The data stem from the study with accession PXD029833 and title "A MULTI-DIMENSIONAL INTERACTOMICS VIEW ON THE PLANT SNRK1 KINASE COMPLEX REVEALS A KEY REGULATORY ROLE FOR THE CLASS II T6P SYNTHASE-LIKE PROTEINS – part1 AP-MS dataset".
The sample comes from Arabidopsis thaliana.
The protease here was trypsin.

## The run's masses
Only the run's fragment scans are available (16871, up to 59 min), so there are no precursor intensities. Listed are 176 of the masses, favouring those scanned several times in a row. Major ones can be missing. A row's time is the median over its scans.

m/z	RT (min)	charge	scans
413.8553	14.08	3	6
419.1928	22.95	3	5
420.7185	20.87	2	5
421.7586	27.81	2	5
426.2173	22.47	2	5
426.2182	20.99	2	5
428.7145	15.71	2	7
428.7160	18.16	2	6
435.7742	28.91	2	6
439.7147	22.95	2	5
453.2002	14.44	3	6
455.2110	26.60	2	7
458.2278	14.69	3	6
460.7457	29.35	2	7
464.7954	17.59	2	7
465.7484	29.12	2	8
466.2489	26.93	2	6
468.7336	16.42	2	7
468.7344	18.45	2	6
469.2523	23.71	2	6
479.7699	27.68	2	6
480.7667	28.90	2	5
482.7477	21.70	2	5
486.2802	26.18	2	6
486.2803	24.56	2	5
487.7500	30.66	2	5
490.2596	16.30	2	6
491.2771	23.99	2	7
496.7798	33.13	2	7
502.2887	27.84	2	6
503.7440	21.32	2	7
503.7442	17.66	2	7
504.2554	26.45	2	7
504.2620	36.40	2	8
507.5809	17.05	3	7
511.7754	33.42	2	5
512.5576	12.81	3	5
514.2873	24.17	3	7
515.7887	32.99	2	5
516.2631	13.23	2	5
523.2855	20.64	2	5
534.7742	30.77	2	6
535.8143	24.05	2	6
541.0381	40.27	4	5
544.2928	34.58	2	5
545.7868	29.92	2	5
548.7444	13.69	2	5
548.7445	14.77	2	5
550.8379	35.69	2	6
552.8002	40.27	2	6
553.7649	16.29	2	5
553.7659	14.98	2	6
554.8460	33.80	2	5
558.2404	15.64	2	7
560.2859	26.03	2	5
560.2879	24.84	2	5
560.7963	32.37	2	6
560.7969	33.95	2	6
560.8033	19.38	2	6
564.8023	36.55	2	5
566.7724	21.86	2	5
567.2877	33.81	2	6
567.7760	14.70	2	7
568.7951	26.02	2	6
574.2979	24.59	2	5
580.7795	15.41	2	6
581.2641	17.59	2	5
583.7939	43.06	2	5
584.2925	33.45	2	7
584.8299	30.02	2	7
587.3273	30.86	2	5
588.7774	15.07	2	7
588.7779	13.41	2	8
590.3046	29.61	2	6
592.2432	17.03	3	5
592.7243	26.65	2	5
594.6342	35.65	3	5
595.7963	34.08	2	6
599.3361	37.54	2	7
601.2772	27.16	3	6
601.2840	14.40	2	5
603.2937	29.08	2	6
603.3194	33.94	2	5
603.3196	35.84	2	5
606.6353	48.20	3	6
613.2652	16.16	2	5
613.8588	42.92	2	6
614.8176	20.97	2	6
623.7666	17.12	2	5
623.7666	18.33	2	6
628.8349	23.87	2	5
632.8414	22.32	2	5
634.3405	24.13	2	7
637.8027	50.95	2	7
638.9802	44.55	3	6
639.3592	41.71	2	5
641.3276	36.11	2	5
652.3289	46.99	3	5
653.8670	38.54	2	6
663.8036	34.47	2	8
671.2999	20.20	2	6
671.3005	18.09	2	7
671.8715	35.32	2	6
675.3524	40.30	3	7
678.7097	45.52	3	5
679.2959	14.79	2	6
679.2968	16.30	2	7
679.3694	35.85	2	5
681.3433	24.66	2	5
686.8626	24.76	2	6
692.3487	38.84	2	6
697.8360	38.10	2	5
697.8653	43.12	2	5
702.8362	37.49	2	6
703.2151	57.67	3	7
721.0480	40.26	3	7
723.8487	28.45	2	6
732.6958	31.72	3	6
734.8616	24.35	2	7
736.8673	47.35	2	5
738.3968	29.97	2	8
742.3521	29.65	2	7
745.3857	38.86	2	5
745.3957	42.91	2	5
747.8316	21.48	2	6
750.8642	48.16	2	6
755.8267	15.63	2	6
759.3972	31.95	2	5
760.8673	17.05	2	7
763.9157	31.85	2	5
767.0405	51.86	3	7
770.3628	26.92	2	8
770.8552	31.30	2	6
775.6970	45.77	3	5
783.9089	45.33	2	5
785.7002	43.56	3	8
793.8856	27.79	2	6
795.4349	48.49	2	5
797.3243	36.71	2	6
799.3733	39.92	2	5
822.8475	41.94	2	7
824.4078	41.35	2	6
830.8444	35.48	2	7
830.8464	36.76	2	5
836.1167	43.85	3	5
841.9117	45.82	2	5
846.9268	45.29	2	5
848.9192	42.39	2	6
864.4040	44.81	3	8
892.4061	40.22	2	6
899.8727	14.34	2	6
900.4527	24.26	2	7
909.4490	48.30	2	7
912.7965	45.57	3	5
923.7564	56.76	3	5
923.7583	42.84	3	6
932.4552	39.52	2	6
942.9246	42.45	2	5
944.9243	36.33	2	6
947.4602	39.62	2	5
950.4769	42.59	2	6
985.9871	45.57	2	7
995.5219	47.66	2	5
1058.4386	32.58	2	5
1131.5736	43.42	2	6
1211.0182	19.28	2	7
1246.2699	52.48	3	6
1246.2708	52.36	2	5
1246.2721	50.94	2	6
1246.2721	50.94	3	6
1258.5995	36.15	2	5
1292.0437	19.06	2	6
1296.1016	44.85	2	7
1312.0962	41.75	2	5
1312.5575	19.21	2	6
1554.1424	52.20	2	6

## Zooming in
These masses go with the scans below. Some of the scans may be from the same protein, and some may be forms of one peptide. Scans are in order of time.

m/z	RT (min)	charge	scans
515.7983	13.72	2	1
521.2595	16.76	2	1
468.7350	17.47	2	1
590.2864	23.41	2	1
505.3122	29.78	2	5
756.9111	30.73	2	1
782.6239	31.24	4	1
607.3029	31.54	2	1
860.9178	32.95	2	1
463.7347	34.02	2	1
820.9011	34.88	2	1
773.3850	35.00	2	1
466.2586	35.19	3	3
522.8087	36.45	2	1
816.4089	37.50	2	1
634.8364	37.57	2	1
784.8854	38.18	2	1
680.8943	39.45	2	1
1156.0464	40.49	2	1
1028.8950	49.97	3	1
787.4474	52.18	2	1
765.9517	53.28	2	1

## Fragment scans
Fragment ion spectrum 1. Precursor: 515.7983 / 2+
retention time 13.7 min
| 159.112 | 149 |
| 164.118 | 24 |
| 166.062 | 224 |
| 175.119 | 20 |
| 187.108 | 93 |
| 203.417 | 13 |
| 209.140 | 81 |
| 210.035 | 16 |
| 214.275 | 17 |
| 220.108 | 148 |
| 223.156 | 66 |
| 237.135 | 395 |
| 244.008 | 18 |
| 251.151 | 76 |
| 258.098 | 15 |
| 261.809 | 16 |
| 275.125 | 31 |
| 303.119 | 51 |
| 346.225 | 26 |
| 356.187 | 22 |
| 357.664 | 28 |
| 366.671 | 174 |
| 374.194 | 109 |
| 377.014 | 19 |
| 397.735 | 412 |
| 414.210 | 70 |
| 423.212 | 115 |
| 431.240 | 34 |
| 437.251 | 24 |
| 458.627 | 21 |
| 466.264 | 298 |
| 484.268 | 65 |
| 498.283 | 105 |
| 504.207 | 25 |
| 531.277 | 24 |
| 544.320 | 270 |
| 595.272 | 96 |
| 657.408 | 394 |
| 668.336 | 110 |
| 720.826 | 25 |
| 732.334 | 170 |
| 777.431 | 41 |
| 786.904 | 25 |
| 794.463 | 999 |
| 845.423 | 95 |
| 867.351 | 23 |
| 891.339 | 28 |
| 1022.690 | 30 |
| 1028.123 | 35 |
Suggested sequence: VHHLLQQR 0.99
Protein: Iron-sulfur assembly protein IscA-like 1, mitochondrial (At2g16710, Q8LBM4)
Peaks accounted for: 175.12 y1 | 431.24 y3 | 544.32 y4 | 657.41 y5 | 794.46 y6 | 397.74 y6++ | 466.26 y7++ | 237.14 b2 | 374.19 b3 | 414.21 y3-NH3 | 777.43 y6-NH3 | 356.19 b3-H2O | 209.14 a2 | 223.16 int. HL-CO | 251.15 int. HL | 275.13 int. HH
Probably co-isolated: SVIHTEM[+15.9949]AK/2 at m/z 516.26, with 187.11 b2 | 437.25 b4 | 595.27 y5 | 732.33 y6 | 845.42 y7

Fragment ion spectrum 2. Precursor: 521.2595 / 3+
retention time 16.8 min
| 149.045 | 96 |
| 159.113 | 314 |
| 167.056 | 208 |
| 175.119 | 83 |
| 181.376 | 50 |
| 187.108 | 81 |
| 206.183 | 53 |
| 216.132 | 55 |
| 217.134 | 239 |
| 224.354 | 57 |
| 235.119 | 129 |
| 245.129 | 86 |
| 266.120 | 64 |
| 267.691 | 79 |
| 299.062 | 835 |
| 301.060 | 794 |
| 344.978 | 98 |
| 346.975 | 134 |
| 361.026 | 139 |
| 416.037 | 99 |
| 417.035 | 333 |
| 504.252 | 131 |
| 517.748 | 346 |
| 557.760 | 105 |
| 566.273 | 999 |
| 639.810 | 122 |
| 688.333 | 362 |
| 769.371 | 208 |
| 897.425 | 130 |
Suggested sequence: SVPFPHQHQNQSR 0.99
Protein: Protein MEI2-like 5 (ML5, Q8VWF5)
Peaks accounted for: 175.12 y1 | 504.25 y4 | 769.37 y6 | 897.43 y7 | 517.75 y8++ | 566.27 y9++ | 639.81 y10++ | 688.33 y11++ | 187.11 b2 | 557.76 y9-NH3++ | 159.11 a2 | 217.13 int. PF-CO | 235.12 int. PH | 245.13 int. PF

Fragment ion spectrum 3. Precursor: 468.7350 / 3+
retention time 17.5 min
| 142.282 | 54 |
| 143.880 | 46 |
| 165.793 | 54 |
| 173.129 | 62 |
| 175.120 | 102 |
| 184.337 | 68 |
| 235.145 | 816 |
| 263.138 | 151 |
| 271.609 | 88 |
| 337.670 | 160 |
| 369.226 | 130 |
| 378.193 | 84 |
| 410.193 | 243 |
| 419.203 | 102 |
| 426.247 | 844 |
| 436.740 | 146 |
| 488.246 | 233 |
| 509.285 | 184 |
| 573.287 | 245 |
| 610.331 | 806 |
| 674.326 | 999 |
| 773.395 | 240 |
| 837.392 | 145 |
Suggested sequence: none found

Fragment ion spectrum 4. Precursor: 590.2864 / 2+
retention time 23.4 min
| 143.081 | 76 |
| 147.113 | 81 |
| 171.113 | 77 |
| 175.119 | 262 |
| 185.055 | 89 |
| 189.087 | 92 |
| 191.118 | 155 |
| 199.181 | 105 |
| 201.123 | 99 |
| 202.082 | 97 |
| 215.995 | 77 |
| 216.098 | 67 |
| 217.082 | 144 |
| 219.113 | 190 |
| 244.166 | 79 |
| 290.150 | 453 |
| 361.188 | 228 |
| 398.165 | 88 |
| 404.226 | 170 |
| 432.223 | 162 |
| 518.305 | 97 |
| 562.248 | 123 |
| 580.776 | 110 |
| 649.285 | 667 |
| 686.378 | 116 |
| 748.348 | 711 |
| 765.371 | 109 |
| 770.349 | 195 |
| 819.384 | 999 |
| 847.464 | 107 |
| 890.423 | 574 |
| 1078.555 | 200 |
Suggested sequence: AAFAAVSEEER 0.99
Protein: Phosphoenolpyruvate carboxykinase (ATP) 1 (PCK1, Q9T074)
Peaks accounted for: 175.12 y1 | 562.25 y4 | 649.29 y5 | 748.35 y6 | 819.38 y7 | 890.42 y8 | 143.08 b2 | 290.15 b3 | 361.19 b4 | 432.22 b5 | 171.11 int. AV | 189.09 int. SE-CO | 191.12 int. AF-CO | 217.08 int. SE | 219.11 int. AF

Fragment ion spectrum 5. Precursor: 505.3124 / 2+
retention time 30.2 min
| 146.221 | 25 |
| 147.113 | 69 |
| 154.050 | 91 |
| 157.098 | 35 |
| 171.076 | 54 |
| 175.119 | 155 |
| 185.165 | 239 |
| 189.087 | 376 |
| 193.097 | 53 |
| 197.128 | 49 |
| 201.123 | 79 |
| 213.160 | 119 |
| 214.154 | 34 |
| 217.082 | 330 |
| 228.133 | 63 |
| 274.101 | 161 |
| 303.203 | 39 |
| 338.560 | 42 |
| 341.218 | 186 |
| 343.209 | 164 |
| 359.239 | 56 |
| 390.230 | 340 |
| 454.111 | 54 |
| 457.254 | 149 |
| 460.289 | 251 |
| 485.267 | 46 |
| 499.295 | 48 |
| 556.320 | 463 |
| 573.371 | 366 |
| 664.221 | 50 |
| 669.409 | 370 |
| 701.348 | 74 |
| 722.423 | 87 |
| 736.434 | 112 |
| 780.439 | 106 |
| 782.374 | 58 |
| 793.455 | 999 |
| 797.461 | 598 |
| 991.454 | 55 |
Suggested sequence: none found

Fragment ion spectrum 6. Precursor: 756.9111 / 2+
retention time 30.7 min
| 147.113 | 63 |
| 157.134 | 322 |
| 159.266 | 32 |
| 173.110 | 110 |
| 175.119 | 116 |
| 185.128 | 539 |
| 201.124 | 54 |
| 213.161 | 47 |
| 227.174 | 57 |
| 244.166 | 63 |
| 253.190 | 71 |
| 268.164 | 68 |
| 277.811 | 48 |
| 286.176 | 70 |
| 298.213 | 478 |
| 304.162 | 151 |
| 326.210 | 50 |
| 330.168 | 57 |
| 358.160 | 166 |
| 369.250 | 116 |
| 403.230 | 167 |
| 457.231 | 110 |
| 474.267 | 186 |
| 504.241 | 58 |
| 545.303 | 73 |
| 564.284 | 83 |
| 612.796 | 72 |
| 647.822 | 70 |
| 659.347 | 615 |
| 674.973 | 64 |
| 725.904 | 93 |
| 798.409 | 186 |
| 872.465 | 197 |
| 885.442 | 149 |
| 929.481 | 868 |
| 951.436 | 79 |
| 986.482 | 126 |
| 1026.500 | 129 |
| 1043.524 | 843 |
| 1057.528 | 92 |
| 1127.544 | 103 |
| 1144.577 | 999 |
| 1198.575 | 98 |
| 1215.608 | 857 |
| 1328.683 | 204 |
Suggested sequence: ALLATNGNVNAAVER 0.99
Protein: Ubiquitin domain-containing protein DSK2a (DSK2A, Q9SII9) (or a close relative)
Peaks accounted for: 175.12 y1 | 304.16 y2 | 403.23 y3 | 474.27 y4 | 545.30 y5 | 659.35 y6 | 872.47 y8 | 929.48 y9 | 1043.52 y10 | 1144.58 y11 | 1215.61 y12 | 1328.68 y13 | 185.13 b2 | 298.21 b3 | 369.25 b4 | 1026.50 y10-NH3 | 1127.54 y11-NH3 | 1198.58 y12-NH3 | 157.13 a2 | 227.17 int. LL | 268.16 int. LAT-H2O | 286.18 int. LAT

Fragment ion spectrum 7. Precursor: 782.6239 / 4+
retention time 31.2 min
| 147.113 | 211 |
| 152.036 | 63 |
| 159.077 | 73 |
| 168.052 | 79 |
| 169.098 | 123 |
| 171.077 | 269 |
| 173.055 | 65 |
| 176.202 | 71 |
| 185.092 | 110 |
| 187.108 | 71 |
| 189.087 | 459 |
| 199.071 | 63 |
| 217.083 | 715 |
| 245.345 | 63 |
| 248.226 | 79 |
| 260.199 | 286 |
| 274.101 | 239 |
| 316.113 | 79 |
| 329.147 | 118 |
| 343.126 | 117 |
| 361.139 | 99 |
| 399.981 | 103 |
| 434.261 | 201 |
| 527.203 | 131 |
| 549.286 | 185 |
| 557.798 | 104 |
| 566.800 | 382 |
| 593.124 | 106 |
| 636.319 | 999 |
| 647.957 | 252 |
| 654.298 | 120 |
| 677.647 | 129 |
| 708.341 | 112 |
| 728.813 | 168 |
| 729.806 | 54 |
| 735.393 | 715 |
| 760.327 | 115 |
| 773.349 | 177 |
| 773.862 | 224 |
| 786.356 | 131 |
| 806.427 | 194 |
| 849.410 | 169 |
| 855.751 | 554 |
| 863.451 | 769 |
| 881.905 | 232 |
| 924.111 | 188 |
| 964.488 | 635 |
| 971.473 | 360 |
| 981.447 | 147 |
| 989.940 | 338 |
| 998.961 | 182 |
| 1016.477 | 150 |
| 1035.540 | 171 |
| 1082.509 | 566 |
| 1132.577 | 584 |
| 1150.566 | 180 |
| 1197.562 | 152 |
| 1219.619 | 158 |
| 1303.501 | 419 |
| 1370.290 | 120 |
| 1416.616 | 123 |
Suggested sequence: TDGSTTPAYAHGQHHSIFSPATGAVSDSSLK 0.99
Protein: Phosphoenolpyruvate carboxykinase (ATP) 1 (PCK1, Q9T074)
Peaks accounted for: 147.11 y1 | 260.20 y2 | 434.26 y4 | 549.29 y5 | 636.32 y6 | 735.39 y7 | 806.43 y8 | 863.45 y9 | 964.49 y10 | 1035.54 y11 | 1132.58 y12 | 566.80 y12++ | 1219.62 y13 | 855.75 y25+++ | 217.08 b2 | 274.10 b3 | 361.14 b4 | 1082.51 b21++ | 557.80 y12-H2O++ | 199.07 b2-H2O | 343.13 b4-H2O | 989.94 b19-NH3++ | 189.09 a2 | 159.08 int. TG | 169.10 int. PA | 173.06 int. DG | 185.09 int. SP | 187.11 int. VS

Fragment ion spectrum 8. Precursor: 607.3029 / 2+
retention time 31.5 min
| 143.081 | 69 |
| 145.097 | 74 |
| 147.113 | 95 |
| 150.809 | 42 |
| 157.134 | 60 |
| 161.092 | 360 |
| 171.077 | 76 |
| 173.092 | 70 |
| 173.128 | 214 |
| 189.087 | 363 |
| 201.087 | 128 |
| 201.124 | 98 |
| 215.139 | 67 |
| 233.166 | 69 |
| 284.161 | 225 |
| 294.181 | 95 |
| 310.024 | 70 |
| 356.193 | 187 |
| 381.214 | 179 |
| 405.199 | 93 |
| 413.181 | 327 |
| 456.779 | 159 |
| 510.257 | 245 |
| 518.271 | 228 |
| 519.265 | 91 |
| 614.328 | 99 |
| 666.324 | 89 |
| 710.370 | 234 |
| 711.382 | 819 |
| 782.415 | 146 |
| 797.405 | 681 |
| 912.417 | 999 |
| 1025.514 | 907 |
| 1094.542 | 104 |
Suggested sequence: TSLDSTVESFK 0.99
Protein: Ubiquitin domain-containing protein DSK2a (DSK2A, Q9SII9) (or a close relative)
Peaks accounted for: 147.11 y1 | 294.18 y2 | 381.21 y3 | 510.26 y4 | 710.37 y6 | 797.41 y7 | 1025.51 y9 | 189.09 b2 | 1094.54 y10-H2O | 171.08 b2-H2O | 284.16 b3-H2O | 161.09 a2 | 173.13 int. SL-CO | 201.12 int. SL

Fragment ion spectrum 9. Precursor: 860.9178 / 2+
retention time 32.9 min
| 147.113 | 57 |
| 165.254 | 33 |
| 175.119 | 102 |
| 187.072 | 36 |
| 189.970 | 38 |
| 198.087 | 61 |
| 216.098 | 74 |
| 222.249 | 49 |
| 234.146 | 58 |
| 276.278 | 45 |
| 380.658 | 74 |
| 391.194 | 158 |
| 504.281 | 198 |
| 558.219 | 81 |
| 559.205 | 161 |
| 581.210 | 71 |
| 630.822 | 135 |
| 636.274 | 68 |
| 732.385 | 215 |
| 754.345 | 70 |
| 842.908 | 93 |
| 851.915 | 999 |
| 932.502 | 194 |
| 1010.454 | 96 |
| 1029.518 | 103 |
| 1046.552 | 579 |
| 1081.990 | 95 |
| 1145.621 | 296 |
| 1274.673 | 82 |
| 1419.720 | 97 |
Suggested sequence: QSSSGEVNSIEVLSER 0.99
Protein: DEAD-box ATP-dependent RNA helicase 13 (RH13, Q93Y39)
Peaks accounted for: 175.12 y1 | 391.19 y3 | 504.28 y4 | 732.39 y6 | 932.50 y8 | 1046.55 y9 | 1145.62 y10 | 1274.67 y11 | 216.10 b2 | 1029.52 y9-NH3 | 198.09 b2-H2O | 558.22 b6-H2O | 559.21 b6-NH3 | 851.92 precursor-H2O++ | 187.07 int. GE

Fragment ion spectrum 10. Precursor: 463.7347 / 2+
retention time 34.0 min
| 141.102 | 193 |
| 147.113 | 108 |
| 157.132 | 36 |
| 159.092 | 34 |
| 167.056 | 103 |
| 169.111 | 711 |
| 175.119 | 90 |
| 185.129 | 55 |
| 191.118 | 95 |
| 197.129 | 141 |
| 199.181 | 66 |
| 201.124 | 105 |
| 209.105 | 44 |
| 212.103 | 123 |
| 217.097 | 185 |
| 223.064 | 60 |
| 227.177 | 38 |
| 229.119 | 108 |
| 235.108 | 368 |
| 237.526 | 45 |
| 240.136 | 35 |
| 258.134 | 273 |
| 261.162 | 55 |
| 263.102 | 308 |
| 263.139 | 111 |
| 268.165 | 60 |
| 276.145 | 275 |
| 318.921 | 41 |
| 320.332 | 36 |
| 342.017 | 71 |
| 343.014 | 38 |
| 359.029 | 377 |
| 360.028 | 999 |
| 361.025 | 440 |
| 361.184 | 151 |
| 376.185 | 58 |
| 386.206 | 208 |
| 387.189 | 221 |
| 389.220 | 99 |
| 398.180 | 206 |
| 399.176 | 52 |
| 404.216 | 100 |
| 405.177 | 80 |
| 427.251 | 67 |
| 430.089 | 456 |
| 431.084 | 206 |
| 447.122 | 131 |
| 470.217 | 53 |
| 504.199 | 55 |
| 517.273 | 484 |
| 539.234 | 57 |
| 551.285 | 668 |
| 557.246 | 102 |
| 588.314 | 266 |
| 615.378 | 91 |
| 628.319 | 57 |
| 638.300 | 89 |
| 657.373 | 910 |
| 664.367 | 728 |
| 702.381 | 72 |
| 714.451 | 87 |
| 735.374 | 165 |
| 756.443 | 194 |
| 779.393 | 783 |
Suggested sequence: FDIFQEK 0.95
Protein: H15 domain-containing protein (C24_LOCUS13037, A0A5S9XER3)
Peaks accounted for: 147.11 y1 | 404.22 y3 | 551.29 y4 | 276.15 y4++ | 664.37 y5 | 779.39 y6 | 263.10 b2 | 376.19 b3 | 386.21 y3-H2O | 387.19 y3-NH3 | 235.11 a2 | 389.22 int. IFQ | 405.18 int. FQE

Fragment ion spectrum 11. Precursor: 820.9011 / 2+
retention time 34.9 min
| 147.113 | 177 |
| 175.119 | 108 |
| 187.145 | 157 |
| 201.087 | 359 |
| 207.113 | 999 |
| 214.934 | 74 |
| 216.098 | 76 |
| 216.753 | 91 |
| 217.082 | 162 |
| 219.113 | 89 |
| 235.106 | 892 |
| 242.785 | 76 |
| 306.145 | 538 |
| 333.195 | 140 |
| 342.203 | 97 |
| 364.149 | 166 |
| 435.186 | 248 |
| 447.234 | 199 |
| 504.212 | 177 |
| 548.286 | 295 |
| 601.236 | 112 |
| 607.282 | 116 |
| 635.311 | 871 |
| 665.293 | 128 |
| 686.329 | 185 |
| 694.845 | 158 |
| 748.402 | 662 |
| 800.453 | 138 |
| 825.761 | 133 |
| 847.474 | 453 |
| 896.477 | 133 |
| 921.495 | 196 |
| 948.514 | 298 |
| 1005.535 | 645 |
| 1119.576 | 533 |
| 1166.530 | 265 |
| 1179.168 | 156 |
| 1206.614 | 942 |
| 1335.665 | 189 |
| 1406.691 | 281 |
Suggested sequence: SFAESNGTVLSTNWK 0.99
Protein: Protein SGT1 homolog B (SGT1B, Q9SUT5)
Peaks accounted for: 147.11 y1 | 333.20 y2 | 447.23 y3 | 548.29 y4 | 635.31 y5 | 748.40 y6 | 847.47 y7 | 948.51 y8 | 1005.54 y9 | 1119.58 y10 | 1206.61 y11 | 1335.67 y12 | 1406.69 y13 | 235.11 b2 | 306.15 b3 | 435.19 b4 | 694.85 y13-H2O++ | 504.21 b5-H2O | 207.11 a2 | 201.09 int. AE | 216.10 int. TN | 217.08 int. ES | 219.11 int. FA

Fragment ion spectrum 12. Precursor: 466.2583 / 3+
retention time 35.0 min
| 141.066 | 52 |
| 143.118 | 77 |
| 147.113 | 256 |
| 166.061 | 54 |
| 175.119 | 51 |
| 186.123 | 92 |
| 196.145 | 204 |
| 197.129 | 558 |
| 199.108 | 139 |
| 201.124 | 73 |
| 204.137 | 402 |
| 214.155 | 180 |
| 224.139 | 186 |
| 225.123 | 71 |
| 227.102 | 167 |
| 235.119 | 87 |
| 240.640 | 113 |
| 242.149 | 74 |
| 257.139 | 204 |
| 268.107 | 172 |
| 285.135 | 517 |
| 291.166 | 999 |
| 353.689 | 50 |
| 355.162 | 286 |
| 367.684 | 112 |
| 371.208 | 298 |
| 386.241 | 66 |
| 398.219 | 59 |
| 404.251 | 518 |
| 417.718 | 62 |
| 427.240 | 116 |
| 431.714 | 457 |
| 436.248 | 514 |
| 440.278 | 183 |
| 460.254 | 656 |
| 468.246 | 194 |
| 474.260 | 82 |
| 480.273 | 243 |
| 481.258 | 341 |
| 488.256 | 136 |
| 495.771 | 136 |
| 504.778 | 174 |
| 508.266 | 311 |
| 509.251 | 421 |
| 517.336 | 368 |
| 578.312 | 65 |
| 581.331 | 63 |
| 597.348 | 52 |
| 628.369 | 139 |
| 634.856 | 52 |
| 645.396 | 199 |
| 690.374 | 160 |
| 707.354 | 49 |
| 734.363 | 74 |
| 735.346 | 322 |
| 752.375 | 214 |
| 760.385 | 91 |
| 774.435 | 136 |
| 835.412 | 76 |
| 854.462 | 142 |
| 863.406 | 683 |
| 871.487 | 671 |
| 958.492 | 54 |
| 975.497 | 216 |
Suggested sequence: QLFHPEQLISGK 0.99
Protein: Tubulin alpha-6 chain (TUBA6, P29511) (or a close relative)
Peaks accounted for: 147.11 y1 | 204.14 y2 | 291.17 y3 | 404.25 y4 | 517.34 y5 | 645.40 y6 | 774.44 y7 | 871.49 y8 | 436.25 y8++ | 504.78 y9++ | 578.31 y10++ | 634.86 y11++ | 242.15 b2 | 752.38 b6 | 186.12 y2-H2O | 386.24 y4-H2O | 628.37 y6-NH3 | 854.46 y8-NH3 | 427.24 y8-H2O++ | 495.77 y9-H2O++ | 224.14 b2-H2O | 225.12 b2-NH3 | 371.21 b3-H2O | 508.27 b4-H2O | 509.25 b4-NH3 | 734.36 b6-H2O | 735.35 b6-NH3 | 367.68 b6-H2O++ | 863.41 b7-NH3 | 431.71 b7-H2O++ | 975.50 b8-H2O | 488.26 b8-H2O++ | 214.16 a2 | 460.25 precursor-H2O+++ | 199.11 int. PE-CO | 201.12 int. IS | 227.10 int. PE | 235.12 int. HP | 257.14 int. FH-CO | 285.14 int. FH | 355.16 int. PEQ | 398.22 int. LFH | 468.25 int. PEQL | 581.33 int. PEQLI

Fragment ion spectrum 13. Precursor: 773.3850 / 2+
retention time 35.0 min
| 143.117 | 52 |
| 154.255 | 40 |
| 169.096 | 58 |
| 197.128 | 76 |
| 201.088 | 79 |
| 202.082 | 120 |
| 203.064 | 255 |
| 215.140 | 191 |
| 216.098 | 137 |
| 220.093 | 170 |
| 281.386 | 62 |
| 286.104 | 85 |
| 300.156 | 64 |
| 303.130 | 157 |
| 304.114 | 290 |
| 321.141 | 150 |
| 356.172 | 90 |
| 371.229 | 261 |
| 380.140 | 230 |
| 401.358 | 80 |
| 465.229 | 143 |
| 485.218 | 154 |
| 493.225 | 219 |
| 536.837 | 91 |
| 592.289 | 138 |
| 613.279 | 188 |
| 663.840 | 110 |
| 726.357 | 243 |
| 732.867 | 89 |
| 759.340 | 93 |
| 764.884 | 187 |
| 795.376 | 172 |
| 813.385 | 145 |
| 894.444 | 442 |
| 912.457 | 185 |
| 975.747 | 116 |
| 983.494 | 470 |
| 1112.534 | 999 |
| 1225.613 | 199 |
Suggested sequence: AFHEQLSVAEITNS 0.99
Protein: Tubulin alpha-6 chain (TUBA6, P29511) (or a close relative)
Peaks accounted for: 220.09 y2 | 321.14 y3 | 356.17 b3 | 485.22 b4 | 613.28 b5 | 726.36 b6 | 813.39 b7 | 912.46 b8 | 983.49 b9 | 1112.53 b10 | 1225.61 b11 | 663.84 b12++ | 202.08 y2-H2O | 203.06 y2-NH3 | 303.13 y3-H2O | 304.11 y3-NH3 | 795.38 b7-H2O | 894.44 b8-H2O | 197.13 int. IT-H2O | 201.09 int. AE | 215.14 int. IT | 216.10 int. TN | 300.16 int. VAE | 371.23 int. LSVA

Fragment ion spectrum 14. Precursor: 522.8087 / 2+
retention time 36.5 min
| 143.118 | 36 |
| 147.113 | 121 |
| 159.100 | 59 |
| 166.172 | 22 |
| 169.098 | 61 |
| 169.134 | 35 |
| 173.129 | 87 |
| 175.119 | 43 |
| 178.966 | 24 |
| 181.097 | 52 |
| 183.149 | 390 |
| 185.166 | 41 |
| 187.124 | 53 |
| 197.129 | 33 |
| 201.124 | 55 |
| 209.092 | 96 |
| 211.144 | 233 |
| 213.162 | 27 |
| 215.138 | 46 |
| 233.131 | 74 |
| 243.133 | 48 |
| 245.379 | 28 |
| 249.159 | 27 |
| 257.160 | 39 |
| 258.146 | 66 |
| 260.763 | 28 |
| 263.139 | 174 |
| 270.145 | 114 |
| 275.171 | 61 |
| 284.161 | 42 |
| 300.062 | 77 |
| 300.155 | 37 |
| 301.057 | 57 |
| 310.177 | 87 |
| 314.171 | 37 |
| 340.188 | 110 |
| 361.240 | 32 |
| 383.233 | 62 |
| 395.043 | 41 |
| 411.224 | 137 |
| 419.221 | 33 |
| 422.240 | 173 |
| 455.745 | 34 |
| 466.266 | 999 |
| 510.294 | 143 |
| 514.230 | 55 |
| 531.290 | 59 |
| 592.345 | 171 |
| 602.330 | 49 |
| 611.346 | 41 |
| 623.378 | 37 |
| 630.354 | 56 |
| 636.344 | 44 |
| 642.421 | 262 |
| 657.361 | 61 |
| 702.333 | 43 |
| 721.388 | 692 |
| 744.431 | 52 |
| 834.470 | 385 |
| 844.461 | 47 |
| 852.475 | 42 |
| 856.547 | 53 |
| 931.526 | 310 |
Suggested sequence: IPIEAVFQK 0.99
Protein: Large ribosomal subunit protein uL3z (ARP1, P17094)
Peaks accounted for: 147.11 y1 | 275.17 y2 | 422.24 y3 | 592.35 y5 | 721.39 y6 | 834.47 y7 | 931.53 y8 | 466.27 y8++ | 211.14 b2 | 623.38 b6 | 257.16 y2-H2O | 258.15 y2-NH3 | 183.15 a2 | 215.14 int. IE-CO | 243.13 int. IE | 300.16 int. EAV | 314.17 int. IEA | 340.19 int. PIE | 411.22 int. PIEA | 510.29 int. PIEAV | 657.36 int. PIEAVF

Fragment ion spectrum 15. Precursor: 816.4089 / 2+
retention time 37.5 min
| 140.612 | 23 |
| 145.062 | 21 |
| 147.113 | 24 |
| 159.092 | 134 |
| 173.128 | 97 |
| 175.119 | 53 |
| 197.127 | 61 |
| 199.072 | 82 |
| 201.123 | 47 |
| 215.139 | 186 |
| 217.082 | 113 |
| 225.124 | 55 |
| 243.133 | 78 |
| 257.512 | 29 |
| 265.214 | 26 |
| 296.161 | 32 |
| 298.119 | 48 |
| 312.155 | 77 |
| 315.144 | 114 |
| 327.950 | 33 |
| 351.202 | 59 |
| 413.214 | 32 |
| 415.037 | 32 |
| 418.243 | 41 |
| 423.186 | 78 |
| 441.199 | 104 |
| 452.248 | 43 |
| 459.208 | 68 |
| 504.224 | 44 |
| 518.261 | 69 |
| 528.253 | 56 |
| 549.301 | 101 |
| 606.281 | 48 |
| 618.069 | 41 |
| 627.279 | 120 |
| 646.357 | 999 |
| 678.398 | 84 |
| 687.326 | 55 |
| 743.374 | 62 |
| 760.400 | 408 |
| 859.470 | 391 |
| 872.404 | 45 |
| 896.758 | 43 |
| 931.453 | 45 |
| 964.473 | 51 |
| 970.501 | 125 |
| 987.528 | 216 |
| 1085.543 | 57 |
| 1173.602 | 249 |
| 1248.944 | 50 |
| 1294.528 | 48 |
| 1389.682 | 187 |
Suggested sequence: ELSEWQVNPPTGFK 0.99
Protein: Probable ubiquitin-conjugating enzyme E2 18 (UBC18, Q9FMM0)
Peaks accounted for: 147.11 y1 | 351.20 y3 | 452.25 y4 | 549.30 y5 | 646.36 y6 | 760.40 y7 | 859.47 y8 | 987.53 y9 | 1173.60 y10 | 1389.68 y12 | 243.13 b2 | 459.21 b4 | 872.40 b7 | 743.37 y7-NH3 | 970.50 y9-NH3 | 225.12 b2-H2O | 312.16 b3-H2O | 441.20 b4-H2O | 627.28 b5-H2O | 215.14 a2 | 173.13 int. LS-CO | 199.07 int. SE-H2O | 201.12 int. LS | 217.08 int. SE | 296.16 int. PPT | 315.14 int. WQ | 528.25 int. WQVN | 159.09 imm W

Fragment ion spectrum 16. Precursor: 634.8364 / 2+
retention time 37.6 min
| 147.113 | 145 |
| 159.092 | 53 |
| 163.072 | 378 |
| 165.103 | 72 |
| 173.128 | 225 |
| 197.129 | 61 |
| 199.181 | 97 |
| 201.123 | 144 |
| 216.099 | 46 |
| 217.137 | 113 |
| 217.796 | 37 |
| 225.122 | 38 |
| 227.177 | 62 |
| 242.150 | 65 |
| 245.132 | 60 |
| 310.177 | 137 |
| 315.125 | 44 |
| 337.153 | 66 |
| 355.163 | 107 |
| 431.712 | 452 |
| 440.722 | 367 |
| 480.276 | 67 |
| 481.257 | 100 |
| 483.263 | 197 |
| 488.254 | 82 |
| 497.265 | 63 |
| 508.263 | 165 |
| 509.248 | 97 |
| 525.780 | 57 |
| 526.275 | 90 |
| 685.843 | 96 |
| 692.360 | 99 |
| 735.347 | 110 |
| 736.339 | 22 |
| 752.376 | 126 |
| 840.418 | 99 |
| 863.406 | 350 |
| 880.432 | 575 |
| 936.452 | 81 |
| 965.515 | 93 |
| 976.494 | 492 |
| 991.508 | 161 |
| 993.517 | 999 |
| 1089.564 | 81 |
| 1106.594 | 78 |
Relative to scan 12, the neutral mass is about 128.09 Da lighter. Recurring here: scan 12's b2 and b6. Moved by the same mass: that scan's y3 to 163.07 (y2 here).
Suggested sequence: QLFHPEQLISG 0.99
Protein: Tubulin alpha-6 chain (TUBA6, P29511) (or a close relative)
Peaks accounted for: 163.07 y2 | 242.15 b2 | 526.28 b4 | 752.38 b6 | 880.43 b7 | 440.72 b7++ | 993.52 b8 | 497.27 b8++ | 1106.59 b9 | 225.12 b2-NH3 | 508.26 b4-H2O | 509.25 b4-NH3 | 735.35 b6-NH3 | 863.41 b7-NH3 | 431.71 b7-H2O++ | 976.49 b8-NH3 | 488.25 b8-H2O++ | 1089.56 b9-NH3 | 173.13 int. IS-CO | 199.18 int. LI-CO | 201.12 int. IS | 227.18 int. LI | 337.15 int. PEQ-H2O | 355.16 int. PEQ

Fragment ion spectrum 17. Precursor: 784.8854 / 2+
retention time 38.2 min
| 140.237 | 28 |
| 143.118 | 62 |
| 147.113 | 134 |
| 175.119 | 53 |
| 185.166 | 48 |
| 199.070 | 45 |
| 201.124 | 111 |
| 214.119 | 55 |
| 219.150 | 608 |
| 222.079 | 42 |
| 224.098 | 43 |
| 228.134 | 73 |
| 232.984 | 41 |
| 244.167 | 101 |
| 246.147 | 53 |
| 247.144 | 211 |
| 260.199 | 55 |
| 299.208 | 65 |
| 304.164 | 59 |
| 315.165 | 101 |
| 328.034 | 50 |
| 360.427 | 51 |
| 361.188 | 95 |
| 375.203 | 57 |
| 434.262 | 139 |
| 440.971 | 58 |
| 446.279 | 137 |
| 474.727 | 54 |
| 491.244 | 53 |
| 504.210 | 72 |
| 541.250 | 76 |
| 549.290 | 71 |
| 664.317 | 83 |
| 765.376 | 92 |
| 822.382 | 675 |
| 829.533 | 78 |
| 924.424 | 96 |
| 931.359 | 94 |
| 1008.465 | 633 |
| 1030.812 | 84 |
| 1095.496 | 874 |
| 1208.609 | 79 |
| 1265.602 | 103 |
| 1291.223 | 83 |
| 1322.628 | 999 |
Suggested sequence: FVGGLSWGTDDSSLK 0.99
Protein: Glycine-rich RNA-binding protein 4, mitochondrial (RBG4, Q9LIS2)
Peaks accounted for: 147.11 y1 | 260.20 y2 | 434.26 y4 | 549.29 y5 | 664.32 y6 | 822.38 y8 | 1008.47 y9 | 1095.50 y10 | 1265.60 y12 | 1322.63 y13 | 247.14 b2 | 304.16 b3 | 361.19 b4 | 219.15 a2 | 201.12 int. LS | 214.12 int. VGG | 228.13 int. GGL | 315.17 int. GGLS

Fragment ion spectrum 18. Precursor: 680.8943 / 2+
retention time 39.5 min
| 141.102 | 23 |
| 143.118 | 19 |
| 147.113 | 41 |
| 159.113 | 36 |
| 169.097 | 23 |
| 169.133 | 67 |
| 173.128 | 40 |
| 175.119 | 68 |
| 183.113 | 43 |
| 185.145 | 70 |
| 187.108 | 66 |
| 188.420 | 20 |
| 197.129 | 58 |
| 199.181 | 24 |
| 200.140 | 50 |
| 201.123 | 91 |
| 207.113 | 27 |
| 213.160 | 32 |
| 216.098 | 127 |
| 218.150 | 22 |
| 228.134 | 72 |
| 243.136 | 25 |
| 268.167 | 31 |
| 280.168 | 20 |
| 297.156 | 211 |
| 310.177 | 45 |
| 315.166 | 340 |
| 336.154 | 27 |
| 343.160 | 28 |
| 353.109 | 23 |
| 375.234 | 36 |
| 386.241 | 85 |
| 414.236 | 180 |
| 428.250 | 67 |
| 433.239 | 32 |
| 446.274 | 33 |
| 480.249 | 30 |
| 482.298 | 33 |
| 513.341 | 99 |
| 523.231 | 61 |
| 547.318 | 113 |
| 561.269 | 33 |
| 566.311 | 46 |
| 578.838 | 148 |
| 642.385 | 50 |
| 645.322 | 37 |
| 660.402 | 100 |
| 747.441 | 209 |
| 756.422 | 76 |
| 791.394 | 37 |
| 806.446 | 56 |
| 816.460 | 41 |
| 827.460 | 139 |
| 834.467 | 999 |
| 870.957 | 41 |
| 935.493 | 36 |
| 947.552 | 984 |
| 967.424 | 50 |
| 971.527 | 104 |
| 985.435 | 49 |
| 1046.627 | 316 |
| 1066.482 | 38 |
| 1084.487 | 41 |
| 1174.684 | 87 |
Suggested sequence: VSQVISSLTASLR 0.99
Protein: Tubulin alpha-6 chain (TUBA6, P29511) (or a close relative)
Peaks accounted for: 175.12 y1 | 375.23 y3 | 446.27 y4 | 547.32 y5 | 660.40 y6 | 747.44 y7 | 834.47 y8 | 947.55 y9 | 1046.63 y10 | 1174.68 y11 | 187.11 b2 | 315.17 b3 | 414.24 b4 | 642.39 y6-H2O | 816.46 y8-H2O | 578.84 y11-H2O++ | 169.10 b2-H2O | 297.16 b3-H2O | 159.11 a2 | 386.24 a4 | 173.13 int. IS-CO | 183.11 int. IS-H2O | 200.14 int. QV-CO | 201.12 int. IS | 213.16 int. VI | 216.10 int. SQ | 228.13 int. QV | 428.25 int. SQVI

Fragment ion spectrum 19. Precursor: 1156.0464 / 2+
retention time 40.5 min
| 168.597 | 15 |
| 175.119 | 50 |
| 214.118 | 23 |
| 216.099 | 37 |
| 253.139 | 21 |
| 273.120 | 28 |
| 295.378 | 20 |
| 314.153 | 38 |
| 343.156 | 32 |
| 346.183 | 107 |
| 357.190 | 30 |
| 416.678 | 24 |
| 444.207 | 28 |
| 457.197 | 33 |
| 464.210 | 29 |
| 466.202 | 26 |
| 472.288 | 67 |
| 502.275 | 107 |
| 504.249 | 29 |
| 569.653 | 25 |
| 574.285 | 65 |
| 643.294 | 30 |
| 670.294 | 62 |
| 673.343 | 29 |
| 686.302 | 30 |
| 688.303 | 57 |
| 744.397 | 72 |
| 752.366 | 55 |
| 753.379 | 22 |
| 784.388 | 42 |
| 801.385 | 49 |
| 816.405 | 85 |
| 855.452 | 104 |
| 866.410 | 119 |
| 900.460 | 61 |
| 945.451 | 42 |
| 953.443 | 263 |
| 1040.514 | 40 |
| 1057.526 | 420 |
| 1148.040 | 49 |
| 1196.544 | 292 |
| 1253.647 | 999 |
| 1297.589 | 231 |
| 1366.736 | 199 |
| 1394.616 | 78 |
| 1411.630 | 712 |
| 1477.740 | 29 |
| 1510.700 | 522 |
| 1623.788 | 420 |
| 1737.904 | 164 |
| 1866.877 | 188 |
Suggested sequence: SQGATGWLVNTGWSGGSYGVGNR 0.99
Protein: Phosphoenolpyruvate carboxykinase (ATP) 1 (PCK1, Q9T074)
Peaks accounted for: 175.12 y1 | 346.18 y3 | 502.28 y5 | 752.37 y7 | 866.41 y9 | 953.44 y10 | 1196.54 y12 | 1297.59 y13 | 1411.63 y14 | 1510.70 y15 | 1623.79 y16 | 216.10 b2 | 273.12 b3 | 688.30 b7 | 801.39 b8 | 900.46 b9 | 1394.62 y14-NH3 | 670.29 b7-H2O | 214.12 int. VN | 357.19 int. GWL

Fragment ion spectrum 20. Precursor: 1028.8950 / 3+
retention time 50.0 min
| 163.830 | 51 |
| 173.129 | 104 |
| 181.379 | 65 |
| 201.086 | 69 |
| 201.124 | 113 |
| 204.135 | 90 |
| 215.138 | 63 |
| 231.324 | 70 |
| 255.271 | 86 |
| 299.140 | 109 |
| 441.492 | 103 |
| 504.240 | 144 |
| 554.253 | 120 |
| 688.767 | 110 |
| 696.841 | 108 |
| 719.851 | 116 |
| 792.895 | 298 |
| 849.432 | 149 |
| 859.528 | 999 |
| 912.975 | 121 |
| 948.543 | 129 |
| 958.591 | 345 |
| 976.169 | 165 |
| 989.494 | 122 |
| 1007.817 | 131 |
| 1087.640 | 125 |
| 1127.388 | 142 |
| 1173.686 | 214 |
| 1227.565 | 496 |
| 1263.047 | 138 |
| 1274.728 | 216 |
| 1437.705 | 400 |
Suggested sequence: TVEEFQEGHVAPIFLLTSQVGGLGLTLTK 0.90
Protein: Protein CHROMATIN REMODELING 24 (CHR24, Q8W103)
Peaks accounted for: 859.53 y9 | 958.59 y10 | 1173.69 y12 | 1274.73 y13 | 201.12 b2 | 1227.57 b11 | 1437.71 b13 | 792.90 b14++ | 849.43 b15++ | 173.13 a2 | 215.14 int. LT

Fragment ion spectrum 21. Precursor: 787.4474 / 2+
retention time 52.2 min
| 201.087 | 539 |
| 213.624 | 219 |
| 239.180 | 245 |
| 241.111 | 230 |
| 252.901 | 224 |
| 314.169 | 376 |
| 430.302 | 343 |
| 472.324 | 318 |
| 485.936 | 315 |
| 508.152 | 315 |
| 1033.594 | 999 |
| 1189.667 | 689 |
Suggested sequence: AELAGVFDEVLGLLK 0.90
Protein: Protein EDS1L (EDS1, Q9XF23)
Peaks accounted for: 430.30 y4 | 1033.59 y9 | 1189.67 y11 | 201.09 b2 | 314.17 b3

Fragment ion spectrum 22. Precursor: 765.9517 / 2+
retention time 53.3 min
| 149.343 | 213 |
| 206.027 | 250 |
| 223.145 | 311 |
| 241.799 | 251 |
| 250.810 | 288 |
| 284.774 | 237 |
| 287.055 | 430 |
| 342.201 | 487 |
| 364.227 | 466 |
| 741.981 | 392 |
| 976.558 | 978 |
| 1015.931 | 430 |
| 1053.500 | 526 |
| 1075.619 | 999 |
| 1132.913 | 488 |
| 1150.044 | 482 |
Suggested sequence: LDLIVMAASVVASLK with an M+1 precursor 0.60 / other 0.40
Protein: F-box protein SKIP16 (SKIP16, Q9LND7), if the peptide is right
Peaks accounted for: 976.56 y10 | 1075.62 y11 | 342.20 b3

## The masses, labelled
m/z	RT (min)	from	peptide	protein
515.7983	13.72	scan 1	VHHLLQQR	At2g16710
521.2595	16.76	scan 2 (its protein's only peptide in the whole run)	SVPFPHQHQNQSR	ML5 (rests on one peptide)
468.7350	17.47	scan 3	unknown	-
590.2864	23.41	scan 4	AAFAAVSEEER	PCK1
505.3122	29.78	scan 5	unknown	-
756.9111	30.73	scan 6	ALLATNGNVNAAVER	DSK2A (or a close relative)
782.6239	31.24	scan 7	TDGSTTPAYAHGQHHSIFSPATGAVSDSSLK	PCK1
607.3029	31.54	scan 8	TSLDSTVESFK	DSK2A (or a close relative)
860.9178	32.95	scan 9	QSSSGEVNSIEVLSER	RH13
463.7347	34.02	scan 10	FDIFQEK	H15 domain-containing protein (A0A5S9XER3)
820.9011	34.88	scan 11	SFAESNGTVLSTNWK	SGT1B
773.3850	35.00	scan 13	AFHEQLSVAEITNS	TUBA6 (or a close relative)
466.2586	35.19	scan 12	QLFHPEQLISGK	TUBA6 (or a close relative)
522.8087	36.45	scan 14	IPIEAVFQK	ARP1
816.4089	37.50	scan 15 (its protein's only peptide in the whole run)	ELSEWQVNPPTGFK	UBC18 (rests on one peptide)
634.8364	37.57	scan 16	QLFHPEQLISG	TUBA6 (or a close relative)
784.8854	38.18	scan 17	FVGGLSWGTDDSSLK	RBG4
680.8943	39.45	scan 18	VSQVISSLTASLR	TUBA6 (or a close relative)
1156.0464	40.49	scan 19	SQGATGWLVNTGWSGGSYGVGNR	PCK1
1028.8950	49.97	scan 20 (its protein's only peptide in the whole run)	TVEEFQEGHVAPIFLLTSQVGGLGLTLTK	CHR24 (rests on one peptide)
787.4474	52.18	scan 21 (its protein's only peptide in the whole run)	AELAGVFDEVLGLLK	EDS1 (rests on one peptide)
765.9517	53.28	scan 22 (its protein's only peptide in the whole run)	LDLIVMAASVVASLK with an M+1 precursor (uncertain)	SKIP16, if the peptide is right (rests on one peptide)

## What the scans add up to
- Scans 4, 7 and 19: 3 peptides of Phosphoenolpyruvate carboxykinase (ATP) 1 (PCK1, Q9T074). These scans cover residues 74-84, 117-147 and 552-574 of its 671 residues.
- Scans 6 and 8: 2 peptides of Ubiquitin domain-containing protein DSK2a (DSK2A, Q9SII9). These scans cover residues 34-44 and 517-531 of its 538 residues. Each could also come from a close relative.
- Scans 12, 13, 16 and 18: 4 peptides of Tubulin alpha-6 chain (TUBA6, P29511). These scans cover residues 85-96, 231-243 and 281-294 of its 450 residues. Each could also come from a close relative.